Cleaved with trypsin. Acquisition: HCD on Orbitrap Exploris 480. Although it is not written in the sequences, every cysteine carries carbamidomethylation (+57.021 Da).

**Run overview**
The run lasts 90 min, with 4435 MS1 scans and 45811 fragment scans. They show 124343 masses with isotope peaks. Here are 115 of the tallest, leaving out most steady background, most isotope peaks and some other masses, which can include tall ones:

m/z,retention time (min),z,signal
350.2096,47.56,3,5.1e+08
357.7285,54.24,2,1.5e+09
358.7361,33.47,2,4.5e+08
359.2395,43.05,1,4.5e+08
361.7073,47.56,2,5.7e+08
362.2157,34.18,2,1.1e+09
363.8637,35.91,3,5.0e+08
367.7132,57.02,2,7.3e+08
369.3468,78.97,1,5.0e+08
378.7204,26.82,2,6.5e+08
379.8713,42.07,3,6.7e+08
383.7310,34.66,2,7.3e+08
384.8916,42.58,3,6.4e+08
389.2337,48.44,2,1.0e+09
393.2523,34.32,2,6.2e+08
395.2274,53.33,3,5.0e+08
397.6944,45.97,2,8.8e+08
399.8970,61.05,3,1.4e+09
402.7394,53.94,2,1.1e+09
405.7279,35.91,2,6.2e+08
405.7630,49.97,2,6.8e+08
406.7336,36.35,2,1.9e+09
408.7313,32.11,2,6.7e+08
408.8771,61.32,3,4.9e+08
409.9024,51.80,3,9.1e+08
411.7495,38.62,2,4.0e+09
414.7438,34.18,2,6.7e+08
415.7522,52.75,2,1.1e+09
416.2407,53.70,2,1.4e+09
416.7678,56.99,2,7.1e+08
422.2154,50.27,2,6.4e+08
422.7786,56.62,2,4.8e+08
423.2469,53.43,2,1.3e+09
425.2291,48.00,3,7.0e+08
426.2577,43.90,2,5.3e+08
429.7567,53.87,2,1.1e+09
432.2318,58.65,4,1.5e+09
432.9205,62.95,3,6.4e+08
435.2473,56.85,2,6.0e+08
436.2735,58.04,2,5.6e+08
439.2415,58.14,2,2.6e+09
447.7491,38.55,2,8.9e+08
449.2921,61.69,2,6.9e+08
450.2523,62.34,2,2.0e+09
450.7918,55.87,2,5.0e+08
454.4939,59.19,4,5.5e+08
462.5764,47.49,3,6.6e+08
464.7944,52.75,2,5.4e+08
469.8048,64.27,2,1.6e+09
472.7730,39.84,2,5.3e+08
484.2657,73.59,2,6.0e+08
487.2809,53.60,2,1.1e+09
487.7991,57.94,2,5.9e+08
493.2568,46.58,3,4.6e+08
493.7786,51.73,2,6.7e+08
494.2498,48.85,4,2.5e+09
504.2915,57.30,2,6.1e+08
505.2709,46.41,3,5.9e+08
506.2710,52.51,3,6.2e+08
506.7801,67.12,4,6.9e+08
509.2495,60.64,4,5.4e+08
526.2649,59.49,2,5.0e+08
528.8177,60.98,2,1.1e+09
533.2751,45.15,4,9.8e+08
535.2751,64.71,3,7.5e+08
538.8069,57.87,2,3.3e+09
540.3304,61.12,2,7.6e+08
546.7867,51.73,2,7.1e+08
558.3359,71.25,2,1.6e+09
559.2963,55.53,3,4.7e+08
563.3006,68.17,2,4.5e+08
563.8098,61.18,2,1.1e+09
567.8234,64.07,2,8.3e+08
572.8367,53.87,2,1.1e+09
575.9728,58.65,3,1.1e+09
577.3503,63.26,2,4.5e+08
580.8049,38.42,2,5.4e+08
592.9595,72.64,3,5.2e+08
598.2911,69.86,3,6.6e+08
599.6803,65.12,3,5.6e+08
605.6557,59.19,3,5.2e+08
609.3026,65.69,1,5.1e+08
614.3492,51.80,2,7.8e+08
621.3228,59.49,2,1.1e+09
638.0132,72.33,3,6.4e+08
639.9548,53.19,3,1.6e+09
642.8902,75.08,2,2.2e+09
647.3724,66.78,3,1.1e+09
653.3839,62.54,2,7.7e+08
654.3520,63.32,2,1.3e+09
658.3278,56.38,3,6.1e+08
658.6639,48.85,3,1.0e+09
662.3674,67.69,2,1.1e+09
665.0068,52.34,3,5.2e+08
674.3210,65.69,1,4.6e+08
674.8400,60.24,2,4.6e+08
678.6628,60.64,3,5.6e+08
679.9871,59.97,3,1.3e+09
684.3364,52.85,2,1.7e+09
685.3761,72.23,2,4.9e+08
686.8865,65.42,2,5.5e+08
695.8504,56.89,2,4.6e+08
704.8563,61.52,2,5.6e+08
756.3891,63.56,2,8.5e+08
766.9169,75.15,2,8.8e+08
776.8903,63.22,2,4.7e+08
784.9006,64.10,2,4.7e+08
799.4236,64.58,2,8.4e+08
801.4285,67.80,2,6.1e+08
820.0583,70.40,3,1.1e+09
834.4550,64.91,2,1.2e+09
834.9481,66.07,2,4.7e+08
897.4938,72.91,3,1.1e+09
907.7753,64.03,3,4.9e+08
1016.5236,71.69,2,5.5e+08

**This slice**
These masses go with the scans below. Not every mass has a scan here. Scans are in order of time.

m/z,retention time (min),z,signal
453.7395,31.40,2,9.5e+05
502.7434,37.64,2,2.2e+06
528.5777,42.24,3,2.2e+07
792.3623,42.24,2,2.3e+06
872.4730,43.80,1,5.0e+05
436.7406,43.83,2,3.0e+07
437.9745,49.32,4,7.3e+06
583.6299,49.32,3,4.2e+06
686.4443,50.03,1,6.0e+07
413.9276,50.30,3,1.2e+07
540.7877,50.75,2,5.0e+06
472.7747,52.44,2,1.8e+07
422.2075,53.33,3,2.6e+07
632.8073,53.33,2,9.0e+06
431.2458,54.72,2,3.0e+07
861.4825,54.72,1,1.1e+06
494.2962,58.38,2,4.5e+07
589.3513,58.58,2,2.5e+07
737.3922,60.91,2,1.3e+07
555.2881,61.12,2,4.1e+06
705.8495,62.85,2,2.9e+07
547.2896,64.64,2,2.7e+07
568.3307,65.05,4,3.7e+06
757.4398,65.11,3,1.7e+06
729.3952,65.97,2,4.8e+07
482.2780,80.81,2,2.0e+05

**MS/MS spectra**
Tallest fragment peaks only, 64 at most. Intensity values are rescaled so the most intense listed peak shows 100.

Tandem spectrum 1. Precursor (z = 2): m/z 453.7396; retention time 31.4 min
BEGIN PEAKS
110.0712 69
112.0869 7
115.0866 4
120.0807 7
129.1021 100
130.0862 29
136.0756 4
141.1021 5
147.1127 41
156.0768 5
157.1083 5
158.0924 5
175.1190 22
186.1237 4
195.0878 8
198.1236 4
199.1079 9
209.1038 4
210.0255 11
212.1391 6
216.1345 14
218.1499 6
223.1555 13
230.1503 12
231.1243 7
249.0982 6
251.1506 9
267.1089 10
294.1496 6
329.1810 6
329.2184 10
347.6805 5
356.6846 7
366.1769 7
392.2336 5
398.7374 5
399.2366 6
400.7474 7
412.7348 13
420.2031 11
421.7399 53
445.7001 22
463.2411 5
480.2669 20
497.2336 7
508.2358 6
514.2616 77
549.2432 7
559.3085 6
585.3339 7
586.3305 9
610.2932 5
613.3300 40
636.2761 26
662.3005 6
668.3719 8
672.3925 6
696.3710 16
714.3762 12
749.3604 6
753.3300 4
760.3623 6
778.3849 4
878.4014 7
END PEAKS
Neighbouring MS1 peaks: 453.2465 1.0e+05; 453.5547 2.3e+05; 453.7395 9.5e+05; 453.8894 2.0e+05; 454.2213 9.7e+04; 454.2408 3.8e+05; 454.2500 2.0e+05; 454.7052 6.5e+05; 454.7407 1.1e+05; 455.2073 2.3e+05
Call: RLEDVM[+15.9949]K
Confidence: strong, 95%
Ions assigned: imm R-NH3 112.0869, y1-H2O 129.1021, y1-NH3 130.0862, y1 147.1127, y2-CH4SO 230.1503, y2 294.1496, y3-CH4SO 329.2184, b3 399.2366, parent-CH4SO^2 421.7399, b4-NH3 497.2336, y4 508.2358, b4 514.2616, a5 585.3339, b5 613.3300, b6-CH4SO 696.3710, b6 760.3623

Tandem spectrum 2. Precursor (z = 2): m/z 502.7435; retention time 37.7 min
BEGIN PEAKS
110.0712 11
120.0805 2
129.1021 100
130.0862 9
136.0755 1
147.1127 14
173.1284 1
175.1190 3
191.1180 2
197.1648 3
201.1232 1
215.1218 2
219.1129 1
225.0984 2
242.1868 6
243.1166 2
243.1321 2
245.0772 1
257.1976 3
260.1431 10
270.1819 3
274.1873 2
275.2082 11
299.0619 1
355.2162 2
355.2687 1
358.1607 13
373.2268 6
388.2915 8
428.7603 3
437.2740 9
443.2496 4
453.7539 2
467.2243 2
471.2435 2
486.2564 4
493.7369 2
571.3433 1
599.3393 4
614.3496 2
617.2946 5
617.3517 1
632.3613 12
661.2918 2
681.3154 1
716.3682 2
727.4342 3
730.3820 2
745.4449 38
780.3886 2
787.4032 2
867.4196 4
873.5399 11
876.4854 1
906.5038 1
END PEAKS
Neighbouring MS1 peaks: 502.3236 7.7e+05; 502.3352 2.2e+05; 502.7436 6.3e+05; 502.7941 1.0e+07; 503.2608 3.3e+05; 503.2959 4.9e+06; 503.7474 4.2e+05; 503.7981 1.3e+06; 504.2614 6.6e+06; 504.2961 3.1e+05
Call: HSYQDNLK
Confidence: weak, 50%
Ions assigned: imm H 110.0712, y1-H2O 129.1021, y1-NH3 130.0862, imm Y 136.0755, y1 147.1127, b2 225.0984, y2-H2O 242.1868, parent-H2O^2 493.7369, y6 780.3886, y7 867.4196

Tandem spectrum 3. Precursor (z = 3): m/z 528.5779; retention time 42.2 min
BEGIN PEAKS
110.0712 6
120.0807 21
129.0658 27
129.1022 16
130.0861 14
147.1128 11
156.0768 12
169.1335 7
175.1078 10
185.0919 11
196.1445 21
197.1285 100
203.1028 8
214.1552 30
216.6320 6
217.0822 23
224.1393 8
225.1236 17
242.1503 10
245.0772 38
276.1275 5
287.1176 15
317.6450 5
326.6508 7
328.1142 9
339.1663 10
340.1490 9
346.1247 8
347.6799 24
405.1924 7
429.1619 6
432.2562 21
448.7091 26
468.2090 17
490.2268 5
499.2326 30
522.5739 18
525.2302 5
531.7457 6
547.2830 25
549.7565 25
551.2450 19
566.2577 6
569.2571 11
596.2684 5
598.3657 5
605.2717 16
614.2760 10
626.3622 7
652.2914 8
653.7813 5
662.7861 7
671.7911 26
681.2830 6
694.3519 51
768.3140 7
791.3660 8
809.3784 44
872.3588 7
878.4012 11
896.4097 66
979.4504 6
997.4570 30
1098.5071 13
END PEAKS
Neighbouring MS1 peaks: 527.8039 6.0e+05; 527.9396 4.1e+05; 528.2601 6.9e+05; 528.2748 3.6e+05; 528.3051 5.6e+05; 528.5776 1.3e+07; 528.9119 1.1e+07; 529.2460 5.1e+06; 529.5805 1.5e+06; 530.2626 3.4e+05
Call: QIDETTSDFDREK
Confidence: very strong, 99%
Ions assigned: imm F 120.0807, y1-H2O 129.1022, y1-NH3 130.0861, y1 147.1128, int(TT-CO) 175.1078, int(TT-H2O) 185.0919, int(TT) 203.1028, a2 214.1552, y3^2 216.6320, int(DE-CO) 217.0822, b2-H2O 224.1393, b2-NH3 225.1236, b2 242.1503, int(DE) 245.0772, int(DET-H2O) 328.1142, b3-H2O 339.1663, b3-NH3 340.1490, int(DET) 346.1247, y5^2 347.6799, y6^2 405.1924, y3 432.2562, y7^2 448.7091, b4-H2O 468.2090, y8-H2O^2 490.2268, y8^2 499.2326, parent-H2O^3 522.5739, y4 547.2830, y9^2 549.7565, b5-H2O 569.2571, y10-H2O^2 605.2717, y10^2 614.2760, y11-H2O^2 662.7861, y11^2 671.7911, y5 694.3519, y6-H2O 791.3660, y6 809.3784, b8-H2O 872.3588, y7-H2O 878.4012, y7 896.4097, y8-H2O 979.4504, y8 997.4570, y9 1098.5071

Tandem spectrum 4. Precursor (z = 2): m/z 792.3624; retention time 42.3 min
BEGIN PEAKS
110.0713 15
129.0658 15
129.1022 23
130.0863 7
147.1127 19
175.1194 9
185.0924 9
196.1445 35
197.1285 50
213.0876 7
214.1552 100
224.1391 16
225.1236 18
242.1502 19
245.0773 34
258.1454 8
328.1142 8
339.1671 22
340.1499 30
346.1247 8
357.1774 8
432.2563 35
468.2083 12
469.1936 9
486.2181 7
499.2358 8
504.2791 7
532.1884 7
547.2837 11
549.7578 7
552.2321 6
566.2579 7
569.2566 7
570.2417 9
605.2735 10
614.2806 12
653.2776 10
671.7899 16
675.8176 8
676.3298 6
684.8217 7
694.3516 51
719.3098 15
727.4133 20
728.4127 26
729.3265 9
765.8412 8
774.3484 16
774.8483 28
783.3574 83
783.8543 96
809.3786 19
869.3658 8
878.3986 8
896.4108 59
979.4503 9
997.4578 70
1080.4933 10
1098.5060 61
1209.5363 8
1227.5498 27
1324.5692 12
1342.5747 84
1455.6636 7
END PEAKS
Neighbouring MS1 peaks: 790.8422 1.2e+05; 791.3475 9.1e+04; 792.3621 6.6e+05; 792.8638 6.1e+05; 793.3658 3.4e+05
The same neutral mass as scan 3, in a different charge state and at about the same time. Recurring here: scan 3's y6, y7, y8, y8^2, y9, y9^2, y10^2 and y11^2.
Call: QIDETTSDFDREK
Confidence: very strong, 99%
Ions assigned: y1-H2O 129.1022, y1-NH3 130.0863, y1 147.1127, a2 214.1552, b2-H2O 224.1391, b2-NH3 225.1236, b2 242.1502, int(DE) 245.0773, y2-H2O 258.1454, int(DET-H2O) 328.1142, b3-H2O 339.1671, b3-NH3 340.1499, int(DET) 346.1247, b3 357.1774, y3 432.2563, b4-H2O 468.2083, b4-NH3 469.1936, b4 486.2181, y8^2 499.2358, y4 547.2837, y9^2 549.7578, b5-H2O 569.2566, b5-NH3 570.2417, y10-H2O^2 605.2735, y10^2 614.2806, y11^2 671.7899, y5 694.3516, b12^2 719.3098, parent-H2O^2 783.3574, parent-NH3^2 783.8543, y6 809.3786, y7-H2O 878.3986, y7 896.4108, y8-H2O 979.4503, y8 997.4578, y9-H2O 1080.4933, y9 1098.5060, y10-H2O 1209.5363, y10 1227.5498, y11-H2O 1324.5692, y11 1342.5747, y12 1455.6636

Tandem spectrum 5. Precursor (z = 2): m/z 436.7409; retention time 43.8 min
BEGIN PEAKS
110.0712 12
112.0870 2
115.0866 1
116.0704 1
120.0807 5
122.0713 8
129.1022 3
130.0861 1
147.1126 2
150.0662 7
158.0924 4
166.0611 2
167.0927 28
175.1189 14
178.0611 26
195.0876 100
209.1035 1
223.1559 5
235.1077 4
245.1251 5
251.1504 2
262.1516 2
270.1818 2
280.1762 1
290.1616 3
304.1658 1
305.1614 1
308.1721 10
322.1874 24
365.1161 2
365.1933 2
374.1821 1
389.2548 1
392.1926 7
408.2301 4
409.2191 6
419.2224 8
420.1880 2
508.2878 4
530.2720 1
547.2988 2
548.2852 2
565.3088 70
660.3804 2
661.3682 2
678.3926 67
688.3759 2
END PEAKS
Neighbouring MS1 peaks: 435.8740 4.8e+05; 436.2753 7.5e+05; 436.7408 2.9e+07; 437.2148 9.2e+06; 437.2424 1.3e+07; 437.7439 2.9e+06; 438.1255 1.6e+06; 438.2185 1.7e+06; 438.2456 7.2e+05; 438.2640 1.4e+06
Call: GHIGVFSR
Confidence: very strong, 99%
Ions assigned: imm H 110.0712, imm R-NH3 112.0870, imm F 120.0807, y1-NH3 158.0924, a2 167.0927, y1 175.1189, b2 195.0876, int(HI-CO) 223.1559, int(FS) 235.1077, y2-NH3 245.1251, int(HI) 251.1504, y2 262.1516, int(IGV) 270.1818, a3 280.1762, b3-H2O 290.1616, int(GVF) 304.1658, b3 308.1721, b4 365.1933, y3-NH3 392.1926, y7^2 408.2301, y3 409.2191, y4 508.2878, y5-H2O 547.2988, y5-NH3 548.2852, y5 565.3088, y6-H2O 660.3804, y6-NH3 661.3682, y6 678.3926

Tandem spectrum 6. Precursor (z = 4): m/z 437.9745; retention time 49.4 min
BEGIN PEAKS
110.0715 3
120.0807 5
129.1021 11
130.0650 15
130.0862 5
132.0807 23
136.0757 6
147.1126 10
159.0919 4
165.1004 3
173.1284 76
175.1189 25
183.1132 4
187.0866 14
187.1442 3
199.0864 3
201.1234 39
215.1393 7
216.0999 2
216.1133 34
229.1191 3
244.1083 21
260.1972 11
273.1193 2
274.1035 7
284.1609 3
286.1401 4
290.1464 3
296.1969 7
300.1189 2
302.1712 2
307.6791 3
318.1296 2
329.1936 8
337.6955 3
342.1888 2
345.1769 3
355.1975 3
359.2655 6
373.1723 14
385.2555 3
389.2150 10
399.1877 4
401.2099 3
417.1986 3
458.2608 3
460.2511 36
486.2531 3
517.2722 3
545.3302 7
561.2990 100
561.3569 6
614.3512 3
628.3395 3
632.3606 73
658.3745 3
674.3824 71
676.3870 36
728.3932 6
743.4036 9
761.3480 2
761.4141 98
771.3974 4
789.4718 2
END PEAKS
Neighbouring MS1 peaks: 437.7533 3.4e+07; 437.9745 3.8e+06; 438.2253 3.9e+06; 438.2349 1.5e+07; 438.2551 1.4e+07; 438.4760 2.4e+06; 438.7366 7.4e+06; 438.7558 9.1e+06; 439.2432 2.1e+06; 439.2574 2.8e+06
Call: no peptide assigned

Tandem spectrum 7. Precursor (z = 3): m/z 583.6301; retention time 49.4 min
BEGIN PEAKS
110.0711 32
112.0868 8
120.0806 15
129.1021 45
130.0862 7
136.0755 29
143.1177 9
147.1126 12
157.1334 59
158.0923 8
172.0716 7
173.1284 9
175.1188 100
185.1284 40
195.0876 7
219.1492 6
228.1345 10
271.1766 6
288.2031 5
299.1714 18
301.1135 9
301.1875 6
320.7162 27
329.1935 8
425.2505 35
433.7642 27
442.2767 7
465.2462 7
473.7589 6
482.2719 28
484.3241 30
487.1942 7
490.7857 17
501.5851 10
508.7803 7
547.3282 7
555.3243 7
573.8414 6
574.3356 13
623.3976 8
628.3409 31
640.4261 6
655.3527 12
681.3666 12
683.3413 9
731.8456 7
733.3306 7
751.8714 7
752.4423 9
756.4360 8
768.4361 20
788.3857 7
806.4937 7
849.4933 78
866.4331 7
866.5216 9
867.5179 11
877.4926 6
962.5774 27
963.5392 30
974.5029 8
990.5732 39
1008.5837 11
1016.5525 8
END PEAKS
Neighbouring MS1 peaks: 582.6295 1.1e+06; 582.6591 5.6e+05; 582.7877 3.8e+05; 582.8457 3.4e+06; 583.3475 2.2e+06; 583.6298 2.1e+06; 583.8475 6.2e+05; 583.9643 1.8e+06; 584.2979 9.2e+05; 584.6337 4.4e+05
Call: VFHGYEPYKGEIPGR
Confidence: very strong, 99%
Ions assigned: imm H 110.0711, imm R-NH3 112.0868, imm F 120.0806, imm Y 136.0755, y1-NH3 158.0923, y1 175.1188, a2 219.1492, y3 329.1935, y4-NH3 425.2505, y4 442.2767, int(HGYE) 487.1942, y13^3 501.5851, y9^2 508.7803, y6 628.3409, y12^2 683.3413, b6 733.3306, y13^2 751.8714, y7 756.4360, y9 1016.5525

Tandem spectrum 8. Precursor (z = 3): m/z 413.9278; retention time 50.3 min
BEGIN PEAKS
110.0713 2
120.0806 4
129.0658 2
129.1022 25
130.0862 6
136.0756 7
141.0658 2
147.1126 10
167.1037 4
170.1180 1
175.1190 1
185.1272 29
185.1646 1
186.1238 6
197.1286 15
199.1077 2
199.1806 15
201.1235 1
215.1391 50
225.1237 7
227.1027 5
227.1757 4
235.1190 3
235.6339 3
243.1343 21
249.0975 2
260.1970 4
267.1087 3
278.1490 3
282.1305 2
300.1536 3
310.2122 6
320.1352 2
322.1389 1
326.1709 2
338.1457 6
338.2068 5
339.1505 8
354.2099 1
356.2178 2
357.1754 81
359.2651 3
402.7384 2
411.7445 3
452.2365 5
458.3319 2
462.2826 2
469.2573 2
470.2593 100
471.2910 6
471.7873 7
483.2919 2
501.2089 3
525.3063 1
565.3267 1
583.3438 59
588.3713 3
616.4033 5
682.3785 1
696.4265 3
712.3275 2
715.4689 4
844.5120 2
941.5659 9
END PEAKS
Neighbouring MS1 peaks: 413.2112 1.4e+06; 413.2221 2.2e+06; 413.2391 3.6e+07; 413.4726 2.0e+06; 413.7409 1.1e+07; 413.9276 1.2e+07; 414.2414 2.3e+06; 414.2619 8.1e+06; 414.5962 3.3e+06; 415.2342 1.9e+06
Call: IGKPEVGTVVLK
Confidence: strong, 90%
Ions assigned: y1-H2O 129.1022, y1-NH3 130.0862, y1 147.1126, y2 260.1970, y3 359.2651, y4 458.3319, y9-H2O^2 462.2826, y9^2 471.2910, b5 525.3063, y6 616.4033, y7 715.4689, y8 844.5120, y9 941.5659

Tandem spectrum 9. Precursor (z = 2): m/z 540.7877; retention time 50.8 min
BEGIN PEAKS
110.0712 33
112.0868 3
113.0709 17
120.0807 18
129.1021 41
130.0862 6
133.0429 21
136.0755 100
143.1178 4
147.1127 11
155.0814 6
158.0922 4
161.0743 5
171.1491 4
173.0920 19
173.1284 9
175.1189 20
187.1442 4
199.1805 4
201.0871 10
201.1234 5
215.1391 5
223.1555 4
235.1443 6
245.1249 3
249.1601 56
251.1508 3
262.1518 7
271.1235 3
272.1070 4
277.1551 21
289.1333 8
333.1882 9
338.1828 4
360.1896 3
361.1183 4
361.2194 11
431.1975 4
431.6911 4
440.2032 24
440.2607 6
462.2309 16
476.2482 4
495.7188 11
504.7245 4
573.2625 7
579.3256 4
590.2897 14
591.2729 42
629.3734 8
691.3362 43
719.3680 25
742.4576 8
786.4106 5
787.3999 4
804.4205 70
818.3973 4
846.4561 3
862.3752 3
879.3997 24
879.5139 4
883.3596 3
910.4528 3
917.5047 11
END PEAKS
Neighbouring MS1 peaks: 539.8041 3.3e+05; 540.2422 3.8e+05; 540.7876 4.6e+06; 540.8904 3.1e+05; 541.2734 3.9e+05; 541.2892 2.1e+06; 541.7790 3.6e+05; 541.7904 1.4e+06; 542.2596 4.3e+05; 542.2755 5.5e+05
Call: YLLTNDVSR
Confidence: very strong, 99%
Ions assigned: imm R-NH3 112.0868, imm Y 136.0755, y1-NH3 158.0922, y1 175.1189, int(LT-CO) 187.1442, int(LT) 215.1391, y2-NH3 245.1249, a2 249.1601, y2 262.1518, b2 277.1551, y3 361.2194, y4 476.2482, y5-NH3 573.2625, y5 590.2897, y6 691.3362, y7-H2O 786.4106, y7-NH3 787.3999, y7 804.4205, y8 917.5047

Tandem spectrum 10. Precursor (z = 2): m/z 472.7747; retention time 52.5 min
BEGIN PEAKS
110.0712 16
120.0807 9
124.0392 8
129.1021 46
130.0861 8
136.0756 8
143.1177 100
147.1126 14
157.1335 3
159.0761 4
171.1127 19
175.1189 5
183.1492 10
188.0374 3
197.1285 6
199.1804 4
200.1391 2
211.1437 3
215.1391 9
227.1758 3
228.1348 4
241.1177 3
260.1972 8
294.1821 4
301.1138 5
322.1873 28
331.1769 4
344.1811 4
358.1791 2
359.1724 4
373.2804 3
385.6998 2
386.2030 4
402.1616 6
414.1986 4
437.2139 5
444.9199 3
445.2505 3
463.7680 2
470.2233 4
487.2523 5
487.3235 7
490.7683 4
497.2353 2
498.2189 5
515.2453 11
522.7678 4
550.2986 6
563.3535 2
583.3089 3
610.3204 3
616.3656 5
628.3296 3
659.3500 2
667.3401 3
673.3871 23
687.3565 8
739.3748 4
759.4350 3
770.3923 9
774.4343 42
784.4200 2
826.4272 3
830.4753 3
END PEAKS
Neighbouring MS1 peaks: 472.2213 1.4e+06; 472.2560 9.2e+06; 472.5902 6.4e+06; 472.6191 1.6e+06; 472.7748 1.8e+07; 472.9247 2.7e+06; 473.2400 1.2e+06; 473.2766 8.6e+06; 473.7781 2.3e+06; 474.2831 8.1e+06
Call: GITGENLLK
Confidence: very strong, 99%
Ions assigned: y1-H2O 129.1021, y1-NH3 130.0861, a2 143.1177, y1 147.1126, int(TG) 159.0761, b2 171.1127, int(IT-H2O) 197.1285, int(LL-CO) 199.1804, int(NL-CO) 200.1391, int(IT) 215.1391, int(LL) 227.1758, int(NL) 228.1348, y2 260.1972, int(GEN) 301.1138, y3 373.2804, int(TGEN) 402.1616, int(GENL) 414.1986, parent-H2O^2 463.7680, y4 487.3235, y5 616.3656, b7-H2O 667.3401, y6 673.3871, y7 774.4343

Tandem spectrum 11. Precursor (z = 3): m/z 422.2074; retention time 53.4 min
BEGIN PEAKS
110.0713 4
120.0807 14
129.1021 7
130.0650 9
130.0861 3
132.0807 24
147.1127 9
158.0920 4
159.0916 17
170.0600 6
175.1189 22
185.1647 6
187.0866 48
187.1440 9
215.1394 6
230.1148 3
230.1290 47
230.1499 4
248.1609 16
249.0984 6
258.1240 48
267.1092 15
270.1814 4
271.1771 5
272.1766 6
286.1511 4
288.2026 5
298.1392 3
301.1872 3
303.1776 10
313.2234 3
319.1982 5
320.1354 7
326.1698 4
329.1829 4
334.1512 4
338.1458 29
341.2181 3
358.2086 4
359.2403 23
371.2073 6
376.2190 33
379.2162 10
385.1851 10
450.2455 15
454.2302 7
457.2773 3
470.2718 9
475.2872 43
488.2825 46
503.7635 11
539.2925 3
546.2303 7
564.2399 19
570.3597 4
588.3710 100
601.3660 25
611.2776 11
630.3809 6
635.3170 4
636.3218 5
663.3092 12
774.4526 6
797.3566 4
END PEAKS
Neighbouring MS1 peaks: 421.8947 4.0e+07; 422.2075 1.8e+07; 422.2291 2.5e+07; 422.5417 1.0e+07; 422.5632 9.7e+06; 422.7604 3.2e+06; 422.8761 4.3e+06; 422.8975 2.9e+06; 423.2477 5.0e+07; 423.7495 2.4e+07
Call: EEVRDWFQR
Confidence: strong, 90%
Ions assigned: imm F 120.0807, y1-NH3 158.0920, imm W 159.0916, y1 175.1189, y2-NH3 286.1511, y2 303.1776, y3 450.2455, y6^2 454.2302, y7^2 503.7635, b5-H2O 611.2776, y4 636.3218, b6-H2O 797.3566

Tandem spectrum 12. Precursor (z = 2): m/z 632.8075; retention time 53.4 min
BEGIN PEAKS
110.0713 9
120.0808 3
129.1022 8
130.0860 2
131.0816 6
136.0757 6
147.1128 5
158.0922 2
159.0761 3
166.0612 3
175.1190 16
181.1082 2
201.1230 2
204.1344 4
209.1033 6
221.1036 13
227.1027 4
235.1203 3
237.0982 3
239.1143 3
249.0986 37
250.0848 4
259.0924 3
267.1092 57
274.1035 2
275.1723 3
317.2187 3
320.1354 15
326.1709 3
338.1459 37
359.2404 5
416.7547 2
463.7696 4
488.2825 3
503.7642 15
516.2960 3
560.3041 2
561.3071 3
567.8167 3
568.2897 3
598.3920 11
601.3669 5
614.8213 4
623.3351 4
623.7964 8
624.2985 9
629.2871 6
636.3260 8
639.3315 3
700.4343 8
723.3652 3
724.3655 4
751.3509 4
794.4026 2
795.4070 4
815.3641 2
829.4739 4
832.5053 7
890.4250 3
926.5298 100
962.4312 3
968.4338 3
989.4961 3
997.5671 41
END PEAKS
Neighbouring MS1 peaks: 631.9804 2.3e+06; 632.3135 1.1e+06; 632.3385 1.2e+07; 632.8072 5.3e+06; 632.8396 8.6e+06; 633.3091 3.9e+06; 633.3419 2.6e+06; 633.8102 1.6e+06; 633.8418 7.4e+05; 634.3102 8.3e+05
Same neutral mass as scan 11, at another charge and at about the same time. Recurring here: scan 11's y1, y4 and y7^2.
Call: EEVRDWFQR
Confidence: very strong, 99%
Ions assigned: imm F 120.0808, y1-NH3 158.0922, y1 175.1190, b2 259.0924, y7^2 503.7642, y8^2 568.2897, parent-H2O^2 623.7964, parent-NH3^2 624.2985, b5 629.2871, y4 636.3260, y5 751.3509, b6 815.3641, y6-NH3 890.4250, b7 962.4312, y7-NH3 989.4961
Looks chimeric with: HGLM[+15.9949]TQEATLAYAGDGLK [z=3] - y1 147.1128, y3 317.2187, y6 560.3041, y7 723.3652, y8 794.4026

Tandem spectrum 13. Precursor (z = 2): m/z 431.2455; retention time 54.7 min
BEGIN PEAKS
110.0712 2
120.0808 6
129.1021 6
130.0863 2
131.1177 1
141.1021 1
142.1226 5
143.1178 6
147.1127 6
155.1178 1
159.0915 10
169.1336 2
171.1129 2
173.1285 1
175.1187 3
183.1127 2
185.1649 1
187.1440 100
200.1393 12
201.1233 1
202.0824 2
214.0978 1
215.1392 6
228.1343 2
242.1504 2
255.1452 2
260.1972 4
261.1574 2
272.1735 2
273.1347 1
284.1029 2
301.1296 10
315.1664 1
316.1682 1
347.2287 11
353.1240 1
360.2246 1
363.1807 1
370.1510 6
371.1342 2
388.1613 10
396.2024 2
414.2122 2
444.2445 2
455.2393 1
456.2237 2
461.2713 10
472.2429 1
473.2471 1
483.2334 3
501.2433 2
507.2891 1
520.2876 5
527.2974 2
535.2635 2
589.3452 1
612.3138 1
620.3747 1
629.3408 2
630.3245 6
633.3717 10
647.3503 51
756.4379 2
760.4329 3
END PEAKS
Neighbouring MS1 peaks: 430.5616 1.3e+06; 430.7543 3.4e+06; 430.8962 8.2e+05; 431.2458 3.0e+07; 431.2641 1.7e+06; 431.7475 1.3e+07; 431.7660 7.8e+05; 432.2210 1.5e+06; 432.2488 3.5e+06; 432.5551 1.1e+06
Call: TIWNSLK
Confidence: strong, 95%
Ions assigned: y1-H2O 129.1021, y1-NH3 130.0863, y1 147.1127, imm W 159.0915, int(SL-CO) 173.1285, int(SL-H2O) 183.1127, a2 187.1440, int(SL) 201.1233, int(NS) 202.0824, b2 215.1392, y2 260.1972, int(WN-CO) 273.1347, int(WN) 301.1296, int(NSL) 315.1664, y3 347.2287, int(WNS-H2O) 370.1510, int(WNS) 388.1613, int(IWN) 414.2122, y4-NH3 444.2445, y4 461.2713, int(IWNS) 501.2433, y5-H2O 629.3408, y5-NH3 630.3245, y5 647.3503, y6 760.4329

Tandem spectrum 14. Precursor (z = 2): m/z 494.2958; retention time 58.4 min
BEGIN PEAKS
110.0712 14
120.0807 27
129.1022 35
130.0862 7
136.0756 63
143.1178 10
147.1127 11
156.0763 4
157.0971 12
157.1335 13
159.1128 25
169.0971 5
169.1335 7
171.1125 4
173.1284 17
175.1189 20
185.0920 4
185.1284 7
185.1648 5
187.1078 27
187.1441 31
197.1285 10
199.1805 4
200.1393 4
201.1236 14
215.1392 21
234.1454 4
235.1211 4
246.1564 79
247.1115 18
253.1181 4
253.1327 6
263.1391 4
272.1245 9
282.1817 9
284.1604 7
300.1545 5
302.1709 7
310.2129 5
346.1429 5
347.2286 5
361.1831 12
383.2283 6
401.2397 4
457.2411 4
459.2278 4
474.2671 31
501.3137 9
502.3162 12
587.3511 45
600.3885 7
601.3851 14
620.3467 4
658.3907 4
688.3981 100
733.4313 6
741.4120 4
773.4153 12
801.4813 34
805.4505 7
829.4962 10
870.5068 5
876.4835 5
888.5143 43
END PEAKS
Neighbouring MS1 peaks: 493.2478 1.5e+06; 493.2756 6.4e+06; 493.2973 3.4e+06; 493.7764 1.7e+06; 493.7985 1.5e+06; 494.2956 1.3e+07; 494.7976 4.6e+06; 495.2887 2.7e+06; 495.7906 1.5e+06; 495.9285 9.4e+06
Call: VSITLIDAR
Confidence: very strong, 99%
Ions assigned: a2 159.1128, b2-H2O 169.0971, int(SI-CO) 173.1284, y1 175.1189, b2 187.1078, int(IT-CO) 187.1441, int(IT-H2O) 197.1285, int(SI) 201.1236, int(IT) 215.1392, y2 246.1564, b3-H2O 282.1817, int(SIT-H2O) 284.1604, int(IDA) 300.1545, int(SIT) 302.1709, y3 361.1831, b4-H2O 383.2283, b4 401.2397, y4-NH3 457.2411, y4 474.2671, y5 587.3511, y6 688.3981, y7 801.4813, y8-H2O 870.5068, y8 888.5143

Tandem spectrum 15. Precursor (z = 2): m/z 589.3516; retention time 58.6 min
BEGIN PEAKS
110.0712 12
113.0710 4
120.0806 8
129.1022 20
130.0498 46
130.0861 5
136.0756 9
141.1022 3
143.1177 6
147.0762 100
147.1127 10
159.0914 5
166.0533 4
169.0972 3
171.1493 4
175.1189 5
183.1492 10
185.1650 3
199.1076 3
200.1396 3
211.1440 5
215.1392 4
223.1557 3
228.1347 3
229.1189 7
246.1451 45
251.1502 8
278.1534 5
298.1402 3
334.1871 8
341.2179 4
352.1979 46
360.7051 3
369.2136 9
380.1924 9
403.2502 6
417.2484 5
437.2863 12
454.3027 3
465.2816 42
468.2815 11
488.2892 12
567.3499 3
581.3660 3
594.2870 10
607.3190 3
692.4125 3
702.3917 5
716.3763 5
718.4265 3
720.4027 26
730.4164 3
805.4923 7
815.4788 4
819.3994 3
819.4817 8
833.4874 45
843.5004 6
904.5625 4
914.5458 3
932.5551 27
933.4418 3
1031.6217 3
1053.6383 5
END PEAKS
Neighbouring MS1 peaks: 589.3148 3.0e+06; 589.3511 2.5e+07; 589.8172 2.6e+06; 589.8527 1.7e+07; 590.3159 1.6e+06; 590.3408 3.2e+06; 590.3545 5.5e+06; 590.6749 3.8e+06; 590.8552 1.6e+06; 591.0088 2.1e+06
Call: ITHLPTGIVVQ
Confidence: very strong, 99%
Ions assigned: imm H 110.0712, y1-NH3 130.0498, y1 147.0762, int(LP-CO) 183.1492, int(PT) 199.1076, int(LP) 211.1440, b2 215.1392, int(HL-CO) 223.1557, y2-H2O 228.1347, y2-NH3 229.1189, y2 246.1451, int(HL) 251.1502, b3-H2O 334.1871, b3 352.1979, b7^2 360.7051, int(LPTG) 369.2136, b8^2 417.2484, a4 437.2863, b4 465.2816, int(PTGIV) 468.2815, int(PTGIVV) 567.3499, a7 692.4125, b7-H2O 702.3917, b7 720.4027, a8 805.4923, b8-H2O 815.4788, b8 833.4874, a9 904.5625, b9-H2O 914.5458, b9 932.5551, b10 1031.6217

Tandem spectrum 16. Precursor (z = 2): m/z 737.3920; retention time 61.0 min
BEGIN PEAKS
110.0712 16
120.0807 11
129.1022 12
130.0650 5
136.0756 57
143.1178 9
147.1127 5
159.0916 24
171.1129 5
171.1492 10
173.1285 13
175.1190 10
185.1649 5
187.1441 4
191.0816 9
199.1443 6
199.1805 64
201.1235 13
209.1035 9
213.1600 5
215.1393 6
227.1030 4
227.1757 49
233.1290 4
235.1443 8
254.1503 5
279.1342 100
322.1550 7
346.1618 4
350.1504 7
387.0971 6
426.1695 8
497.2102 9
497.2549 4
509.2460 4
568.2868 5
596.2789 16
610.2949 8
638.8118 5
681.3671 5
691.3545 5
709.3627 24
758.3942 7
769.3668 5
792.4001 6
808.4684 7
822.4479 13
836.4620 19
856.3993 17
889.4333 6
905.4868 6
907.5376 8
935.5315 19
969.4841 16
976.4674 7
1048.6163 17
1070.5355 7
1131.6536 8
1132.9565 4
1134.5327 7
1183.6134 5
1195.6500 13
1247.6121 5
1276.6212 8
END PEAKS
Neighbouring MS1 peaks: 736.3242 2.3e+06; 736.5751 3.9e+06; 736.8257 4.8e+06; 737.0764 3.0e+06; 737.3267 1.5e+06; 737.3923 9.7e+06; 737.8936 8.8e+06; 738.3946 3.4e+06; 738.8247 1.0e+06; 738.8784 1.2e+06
Call: LLISSNAHVIM[+15.9949]PY
Confidence: very strong, 99%
Ions assigned: imm H 110.0712, imm Y 136.0756, int(IS-CO) 173.1285, int(VI-CO) 185.1649, a2 199.1805, int(IS) 201.1235, int(AH) 209.1035, int(VI) 213.1600, b2 227.1757, y2 279.1342, y3 426.1695, int(HVIM[+15.9949]) 497.2549, a8 808.4684, b8 836.4620, a9 907.5376, b9 935.5315, b10 1048.6163, b11-CH4SO 1131.6536, y10 1134.5327, y11-CH4SO 1183.6134, b11 1195.6500, y11 1247.6121

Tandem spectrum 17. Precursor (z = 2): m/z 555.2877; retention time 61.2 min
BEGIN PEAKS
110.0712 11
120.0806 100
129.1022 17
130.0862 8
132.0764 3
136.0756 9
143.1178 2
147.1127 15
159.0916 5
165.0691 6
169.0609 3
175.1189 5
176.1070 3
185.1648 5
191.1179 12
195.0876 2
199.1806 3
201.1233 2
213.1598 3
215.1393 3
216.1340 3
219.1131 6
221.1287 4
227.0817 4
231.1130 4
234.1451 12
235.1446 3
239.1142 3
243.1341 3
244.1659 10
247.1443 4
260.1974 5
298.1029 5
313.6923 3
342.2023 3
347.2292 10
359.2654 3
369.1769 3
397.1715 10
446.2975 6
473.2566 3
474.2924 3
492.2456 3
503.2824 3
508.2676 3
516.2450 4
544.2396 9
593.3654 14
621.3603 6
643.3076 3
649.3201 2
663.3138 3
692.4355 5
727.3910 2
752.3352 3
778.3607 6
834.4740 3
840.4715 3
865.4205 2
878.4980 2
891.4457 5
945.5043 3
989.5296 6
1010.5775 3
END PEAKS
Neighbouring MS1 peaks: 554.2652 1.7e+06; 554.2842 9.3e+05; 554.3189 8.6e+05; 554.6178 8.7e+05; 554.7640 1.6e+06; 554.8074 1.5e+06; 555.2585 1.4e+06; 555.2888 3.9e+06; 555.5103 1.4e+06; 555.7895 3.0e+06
Call: M[+15.9949]QNVFDVLK
Confidence: very strong, 99%
Ions assigned: imm F 120.0806, y1-H2O 129.1022, y1-NH3 130.0862, y1 147.1127, y2 260.1974, y3 359.2654, y8-NH3^2 473.2566, y4 474.2924, y5 621.3603, y7 834.4740, y8-NH3 945.5043

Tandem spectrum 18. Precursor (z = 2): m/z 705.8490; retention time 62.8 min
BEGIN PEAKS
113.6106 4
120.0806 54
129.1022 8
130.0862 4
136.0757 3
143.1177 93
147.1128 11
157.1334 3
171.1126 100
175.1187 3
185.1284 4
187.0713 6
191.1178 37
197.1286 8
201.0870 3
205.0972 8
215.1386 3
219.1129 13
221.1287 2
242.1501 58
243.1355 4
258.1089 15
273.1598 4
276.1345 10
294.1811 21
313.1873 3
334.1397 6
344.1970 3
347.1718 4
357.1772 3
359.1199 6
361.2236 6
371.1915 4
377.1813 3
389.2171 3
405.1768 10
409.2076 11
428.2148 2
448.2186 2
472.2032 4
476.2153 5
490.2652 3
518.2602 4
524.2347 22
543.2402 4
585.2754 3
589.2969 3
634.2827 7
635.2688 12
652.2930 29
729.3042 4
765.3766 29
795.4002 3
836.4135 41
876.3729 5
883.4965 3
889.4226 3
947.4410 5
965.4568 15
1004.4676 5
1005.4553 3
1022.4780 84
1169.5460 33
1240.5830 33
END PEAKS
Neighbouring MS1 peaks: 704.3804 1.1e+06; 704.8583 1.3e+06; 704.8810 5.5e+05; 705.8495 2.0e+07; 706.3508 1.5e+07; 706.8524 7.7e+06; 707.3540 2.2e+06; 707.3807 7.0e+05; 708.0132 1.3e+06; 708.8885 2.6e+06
Call: AVAFGEALQDDFK
Confidence: very strong, 99%
Ions assigned: imm F 120.0806, y1-H2O 129.1022, y1-NH3 130.0862, a2 143.1177, y1 147.1128, int(AL-CO) 157.1334, b2 171.1126, int(AL) 185.1284, int(GE) 187.0713, int(AF-CO) 191.1178, int(EA) 201.0870, int(FG) 205.0972, int(AF) 219.1129, b3 242.1501, int(GEA) 258.1089, int(AFG) 276.1345, y2 294.1811, int(ALQ) 313.1873, int(FGE) 334.1397, int(LQD) 357.1772, int(QDD) 359.1199, a4 361.2236, int(GEAL) 371.1915, b4 389.2171, int(AFGE) 405.1768, y3 409.2076, int(ALQD) 428.2148, int(LQDD) 472.2032, y4 524.2347, y10^2 585.2754, y5-H2O 634.2827, y5-NH3 635.2688, y5 652.2930, y6 765.3766, y7 836.4135, y8-H2O 947.4410, y8 965.4568, y9-H2O 1004.4676, y9-NH3 1005.4553, y9 1022.4780, y10 1169.5460, y11 1240.5830

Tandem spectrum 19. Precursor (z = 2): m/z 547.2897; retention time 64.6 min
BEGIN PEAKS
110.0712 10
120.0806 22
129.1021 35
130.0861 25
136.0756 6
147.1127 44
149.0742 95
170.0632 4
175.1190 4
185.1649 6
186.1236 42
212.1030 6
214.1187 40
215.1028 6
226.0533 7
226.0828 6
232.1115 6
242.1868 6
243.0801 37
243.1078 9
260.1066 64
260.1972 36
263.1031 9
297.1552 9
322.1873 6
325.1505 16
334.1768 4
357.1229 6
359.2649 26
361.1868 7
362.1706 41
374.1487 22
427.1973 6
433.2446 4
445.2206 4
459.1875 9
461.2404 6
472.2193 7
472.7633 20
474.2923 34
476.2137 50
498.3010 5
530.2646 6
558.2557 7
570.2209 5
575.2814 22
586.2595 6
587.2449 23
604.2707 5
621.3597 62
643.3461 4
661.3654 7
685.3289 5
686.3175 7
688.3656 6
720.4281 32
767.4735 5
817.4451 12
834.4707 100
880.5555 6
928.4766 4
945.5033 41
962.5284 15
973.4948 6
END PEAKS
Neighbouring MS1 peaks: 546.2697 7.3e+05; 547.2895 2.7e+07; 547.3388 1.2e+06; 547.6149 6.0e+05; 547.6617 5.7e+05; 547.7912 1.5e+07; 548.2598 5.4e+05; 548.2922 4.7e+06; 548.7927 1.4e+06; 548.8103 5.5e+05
Relative to scan 17, the neutral mass is about 16.00 Da lighter. Shared peaks include scan 17's y1, y2, y3, y4, y5 and y7.
Call: MQNVFDVLK
Confidence: very strong, 99%
Ions assigned: imm F 120.0806, y1-H2O 129.1021, y1-NH3 130.0861, y1 147.1127, int(NV-CO) 186.1236, int(NV) 214.1187, int(DV) 215.1028, a2 232.1115, y2-H2O 242.1868, b2-NH3 243.0801, int(QN) 243.1078, b2 260.1066, y2 260.1972, int(FD) 263.1031, b3-NH3 357.1229, y3 359.2649, int(NVF) 361.1868, int(VFD) 362.1706, b3 374.1487, int(VFDV) 461.2404, y8-H2O^2 472.7633, y4 474.2923, int(NVFD) 476.2137, y5 621.3597, y6 720.4281, y7-NH3 817.4451, y7 834.4707, y8-NH3 945.5033, y8 962.5284

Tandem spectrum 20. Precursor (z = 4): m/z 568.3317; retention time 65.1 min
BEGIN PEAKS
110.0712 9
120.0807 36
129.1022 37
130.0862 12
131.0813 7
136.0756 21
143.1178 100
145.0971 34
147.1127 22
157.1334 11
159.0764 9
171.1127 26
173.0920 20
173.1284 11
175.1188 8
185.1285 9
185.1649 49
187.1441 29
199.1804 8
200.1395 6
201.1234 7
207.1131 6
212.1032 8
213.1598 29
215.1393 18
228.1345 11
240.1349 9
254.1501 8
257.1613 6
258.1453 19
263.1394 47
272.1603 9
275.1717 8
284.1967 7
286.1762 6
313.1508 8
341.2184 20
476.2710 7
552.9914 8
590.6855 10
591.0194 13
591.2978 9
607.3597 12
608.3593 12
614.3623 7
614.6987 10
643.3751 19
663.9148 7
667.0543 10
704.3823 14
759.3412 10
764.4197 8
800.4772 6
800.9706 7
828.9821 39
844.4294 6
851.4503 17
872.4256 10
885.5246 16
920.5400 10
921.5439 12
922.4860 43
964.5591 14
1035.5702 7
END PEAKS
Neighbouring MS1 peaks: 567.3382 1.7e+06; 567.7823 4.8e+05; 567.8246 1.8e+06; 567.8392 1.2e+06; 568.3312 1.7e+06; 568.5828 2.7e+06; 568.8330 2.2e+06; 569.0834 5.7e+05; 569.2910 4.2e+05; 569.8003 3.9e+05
Call: GITASALGCLLKNRGLSVAIQK
Confidence: strong, 90%
Ions assigned: y1-H2O 129.1022, y1-NH3 130.0862, a2 143.1178, y1 147.1127, b2 171.1127, b3-H2O 254.1501, y2-H2O 257.1613, y2-NH3 258.1453, b3 272.1603, y2 275.1717, int(ITA) 286.1762, y15^3 552.9914, y16^3 590.6855, y16^3 isotope 591.0194, y18^3 643.3751, y12^2 663.9148, y19^3 667.0543, y14^2 800.4772, y15^2 828.9821, y16^2 885.5246, y18^2 964.5591
Looks chimeric with: VLAFLDTVEK [z=2] - b2 213.1598, b3 284.1967, y4 476.2710, y5 591.2978, y6 704.3823, y7 851.4503, y8 922.4860, y9 1035.5702

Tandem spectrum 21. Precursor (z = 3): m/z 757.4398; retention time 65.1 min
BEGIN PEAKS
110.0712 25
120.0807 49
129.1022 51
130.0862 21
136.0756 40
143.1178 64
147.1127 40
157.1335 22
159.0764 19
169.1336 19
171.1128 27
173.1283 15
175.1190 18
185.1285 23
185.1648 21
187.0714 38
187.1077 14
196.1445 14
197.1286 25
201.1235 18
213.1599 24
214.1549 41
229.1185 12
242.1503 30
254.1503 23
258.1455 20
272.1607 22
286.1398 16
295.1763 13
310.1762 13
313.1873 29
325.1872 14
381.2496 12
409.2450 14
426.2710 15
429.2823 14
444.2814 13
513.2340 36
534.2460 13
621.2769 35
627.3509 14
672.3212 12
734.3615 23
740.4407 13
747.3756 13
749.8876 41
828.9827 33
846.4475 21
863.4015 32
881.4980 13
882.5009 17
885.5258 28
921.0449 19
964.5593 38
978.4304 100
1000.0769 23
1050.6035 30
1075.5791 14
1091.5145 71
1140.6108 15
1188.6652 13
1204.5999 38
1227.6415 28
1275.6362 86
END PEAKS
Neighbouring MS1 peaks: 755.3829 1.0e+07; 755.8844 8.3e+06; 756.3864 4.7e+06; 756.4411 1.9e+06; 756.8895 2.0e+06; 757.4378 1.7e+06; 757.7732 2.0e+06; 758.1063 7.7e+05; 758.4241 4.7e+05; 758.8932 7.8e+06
Same neutral mass as scan 20, at another charge and at about the same time. The peaks in common include that scan's b2, b3, y1, y15^2, y16^2 and y18^2.
Call: GITASALGCLLKNRGLSVAIQK
Confidence: strong, 90%
Ions assigned: y1-H2O 129.1022, y1-NH3 130.0862, a2 143.1178, y1 147.1127, b2 171.1128, int(ALG) 242.1503, b3-H2O 254.1503, y2-NH3 258.1455, b3 272.1607, int(AIQ) 313.1873, b4-H2O 325.1872, y15^2 828.9827, y16^2 885.5258, y17^2 921.0449, y18^2 964.5593, y19^2 1000.0769, y20^2 1050.6035

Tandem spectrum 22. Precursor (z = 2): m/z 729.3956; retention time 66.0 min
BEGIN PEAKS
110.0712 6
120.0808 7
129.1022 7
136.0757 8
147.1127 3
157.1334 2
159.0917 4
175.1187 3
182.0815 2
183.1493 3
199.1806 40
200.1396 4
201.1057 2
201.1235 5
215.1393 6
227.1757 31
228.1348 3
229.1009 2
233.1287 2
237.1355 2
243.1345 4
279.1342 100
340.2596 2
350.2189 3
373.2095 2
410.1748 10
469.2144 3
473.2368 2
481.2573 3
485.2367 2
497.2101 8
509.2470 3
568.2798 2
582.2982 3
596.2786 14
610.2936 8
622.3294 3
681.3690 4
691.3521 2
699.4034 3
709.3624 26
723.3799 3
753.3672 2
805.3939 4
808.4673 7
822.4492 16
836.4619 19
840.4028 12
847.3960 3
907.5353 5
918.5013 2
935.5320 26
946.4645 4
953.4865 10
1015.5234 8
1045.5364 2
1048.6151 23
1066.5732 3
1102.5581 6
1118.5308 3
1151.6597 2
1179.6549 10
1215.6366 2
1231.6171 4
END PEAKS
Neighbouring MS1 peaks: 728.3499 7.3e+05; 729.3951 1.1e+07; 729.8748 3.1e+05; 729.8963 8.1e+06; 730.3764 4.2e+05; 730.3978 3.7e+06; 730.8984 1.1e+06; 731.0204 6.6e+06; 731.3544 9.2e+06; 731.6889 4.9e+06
Compared with scan 16, this peptide measures about 15.99 Da lighter. The peaks in common include that scan's b2, b8, b9, b10 and y2. Shifted by that mass: that scan's b11 to 1179.6549, y3 to 410.1748, y10 to 1118.5308, y11 to 1231.6171.
Call: LLISSNAHVIMPY
Confidence: very strong, 99%
Ions assigned: imm H 110.0712, imm Y 136.0757, y1 182.0815, a2 199.1806, int(MP-CO) 201.1057, int(IS) 201.1235, b2 227.1757, int(MP) 229.1009, int(HV) 237.1355, y2 279.1342, b3 340.2596, int(HVI) 350.2189, y3 410.1748, int(HVIM) 481.2573, y5 622.3294, b7 699.4034, a8 808.4673, b8 836.4619, a9 907.5353, b9-NH3 918.5013, b9 935.5320, b10 1048.6151, y10 1118.5308, a11 1151.6597, b11 1179.6549, y11 1231.6171

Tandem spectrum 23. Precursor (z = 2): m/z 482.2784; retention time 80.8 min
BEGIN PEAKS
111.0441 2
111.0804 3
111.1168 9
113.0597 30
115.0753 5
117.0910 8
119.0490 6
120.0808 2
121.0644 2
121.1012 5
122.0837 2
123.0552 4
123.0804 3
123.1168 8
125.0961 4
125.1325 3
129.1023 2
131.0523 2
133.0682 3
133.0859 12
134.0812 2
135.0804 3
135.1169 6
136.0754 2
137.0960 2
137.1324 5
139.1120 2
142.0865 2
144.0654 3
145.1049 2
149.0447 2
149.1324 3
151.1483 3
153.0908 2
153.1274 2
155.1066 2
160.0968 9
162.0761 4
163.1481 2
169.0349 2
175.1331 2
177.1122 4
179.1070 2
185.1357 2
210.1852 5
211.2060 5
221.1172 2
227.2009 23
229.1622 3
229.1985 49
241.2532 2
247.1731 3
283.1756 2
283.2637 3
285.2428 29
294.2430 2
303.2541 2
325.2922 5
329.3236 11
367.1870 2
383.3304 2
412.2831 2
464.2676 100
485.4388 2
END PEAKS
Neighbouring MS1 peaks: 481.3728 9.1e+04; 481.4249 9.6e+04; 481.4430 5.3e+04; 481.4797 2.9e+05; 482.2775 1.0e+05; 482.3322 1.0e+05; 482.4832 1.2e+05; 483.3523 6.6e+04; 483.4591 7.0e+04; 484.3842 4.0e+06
Call: no reliable match

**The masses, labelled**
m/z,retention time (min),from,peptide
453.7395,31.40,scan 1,RLEDVM[+15.9949]K
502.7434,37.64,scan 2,HSYQDNLK (uncertain)
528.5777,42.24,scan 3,QIDETTSDFDREK
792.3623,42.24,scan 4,QIDETTSDFDREK
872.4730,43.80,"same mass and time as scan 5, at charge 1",GHIGVFSR
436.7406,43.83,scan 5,GHIGVFSR
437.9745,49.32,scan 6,unassigned
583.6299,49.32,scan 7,VFHGYEPYKGEIPGR
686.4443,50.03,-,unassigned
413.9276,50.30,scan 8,IGKPEVGTVVLK
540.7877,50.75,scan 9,YLLTNDVSR
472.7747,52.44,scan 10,GITGENLLK
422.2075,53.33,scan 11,EEVRDWFQR
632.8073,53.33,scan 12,EEVRDWFQR
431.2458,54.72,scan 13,TIWNSLK
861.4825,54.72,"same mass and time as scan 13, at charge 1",TIWNSLK
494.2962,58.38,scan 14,VSITLIDAR
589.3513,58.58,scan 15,ITHLPTGIVVQ
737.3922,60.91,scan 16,LLISSNAHVIM[+15.9949]PY
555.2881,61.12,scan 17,M[+15.9949]QNVFDVLK
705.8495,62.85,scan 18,AVAFGEALQDDFK
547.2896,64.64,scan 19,MQNVFDVLK
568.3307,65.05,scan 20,GITASALGCLLKNRGLSVAIQK
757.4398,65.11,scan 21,GITASALGCLLKNRGLSVAIQK
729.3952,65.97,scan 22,LLISSNAHVIMPY
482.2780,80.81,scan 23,unassigned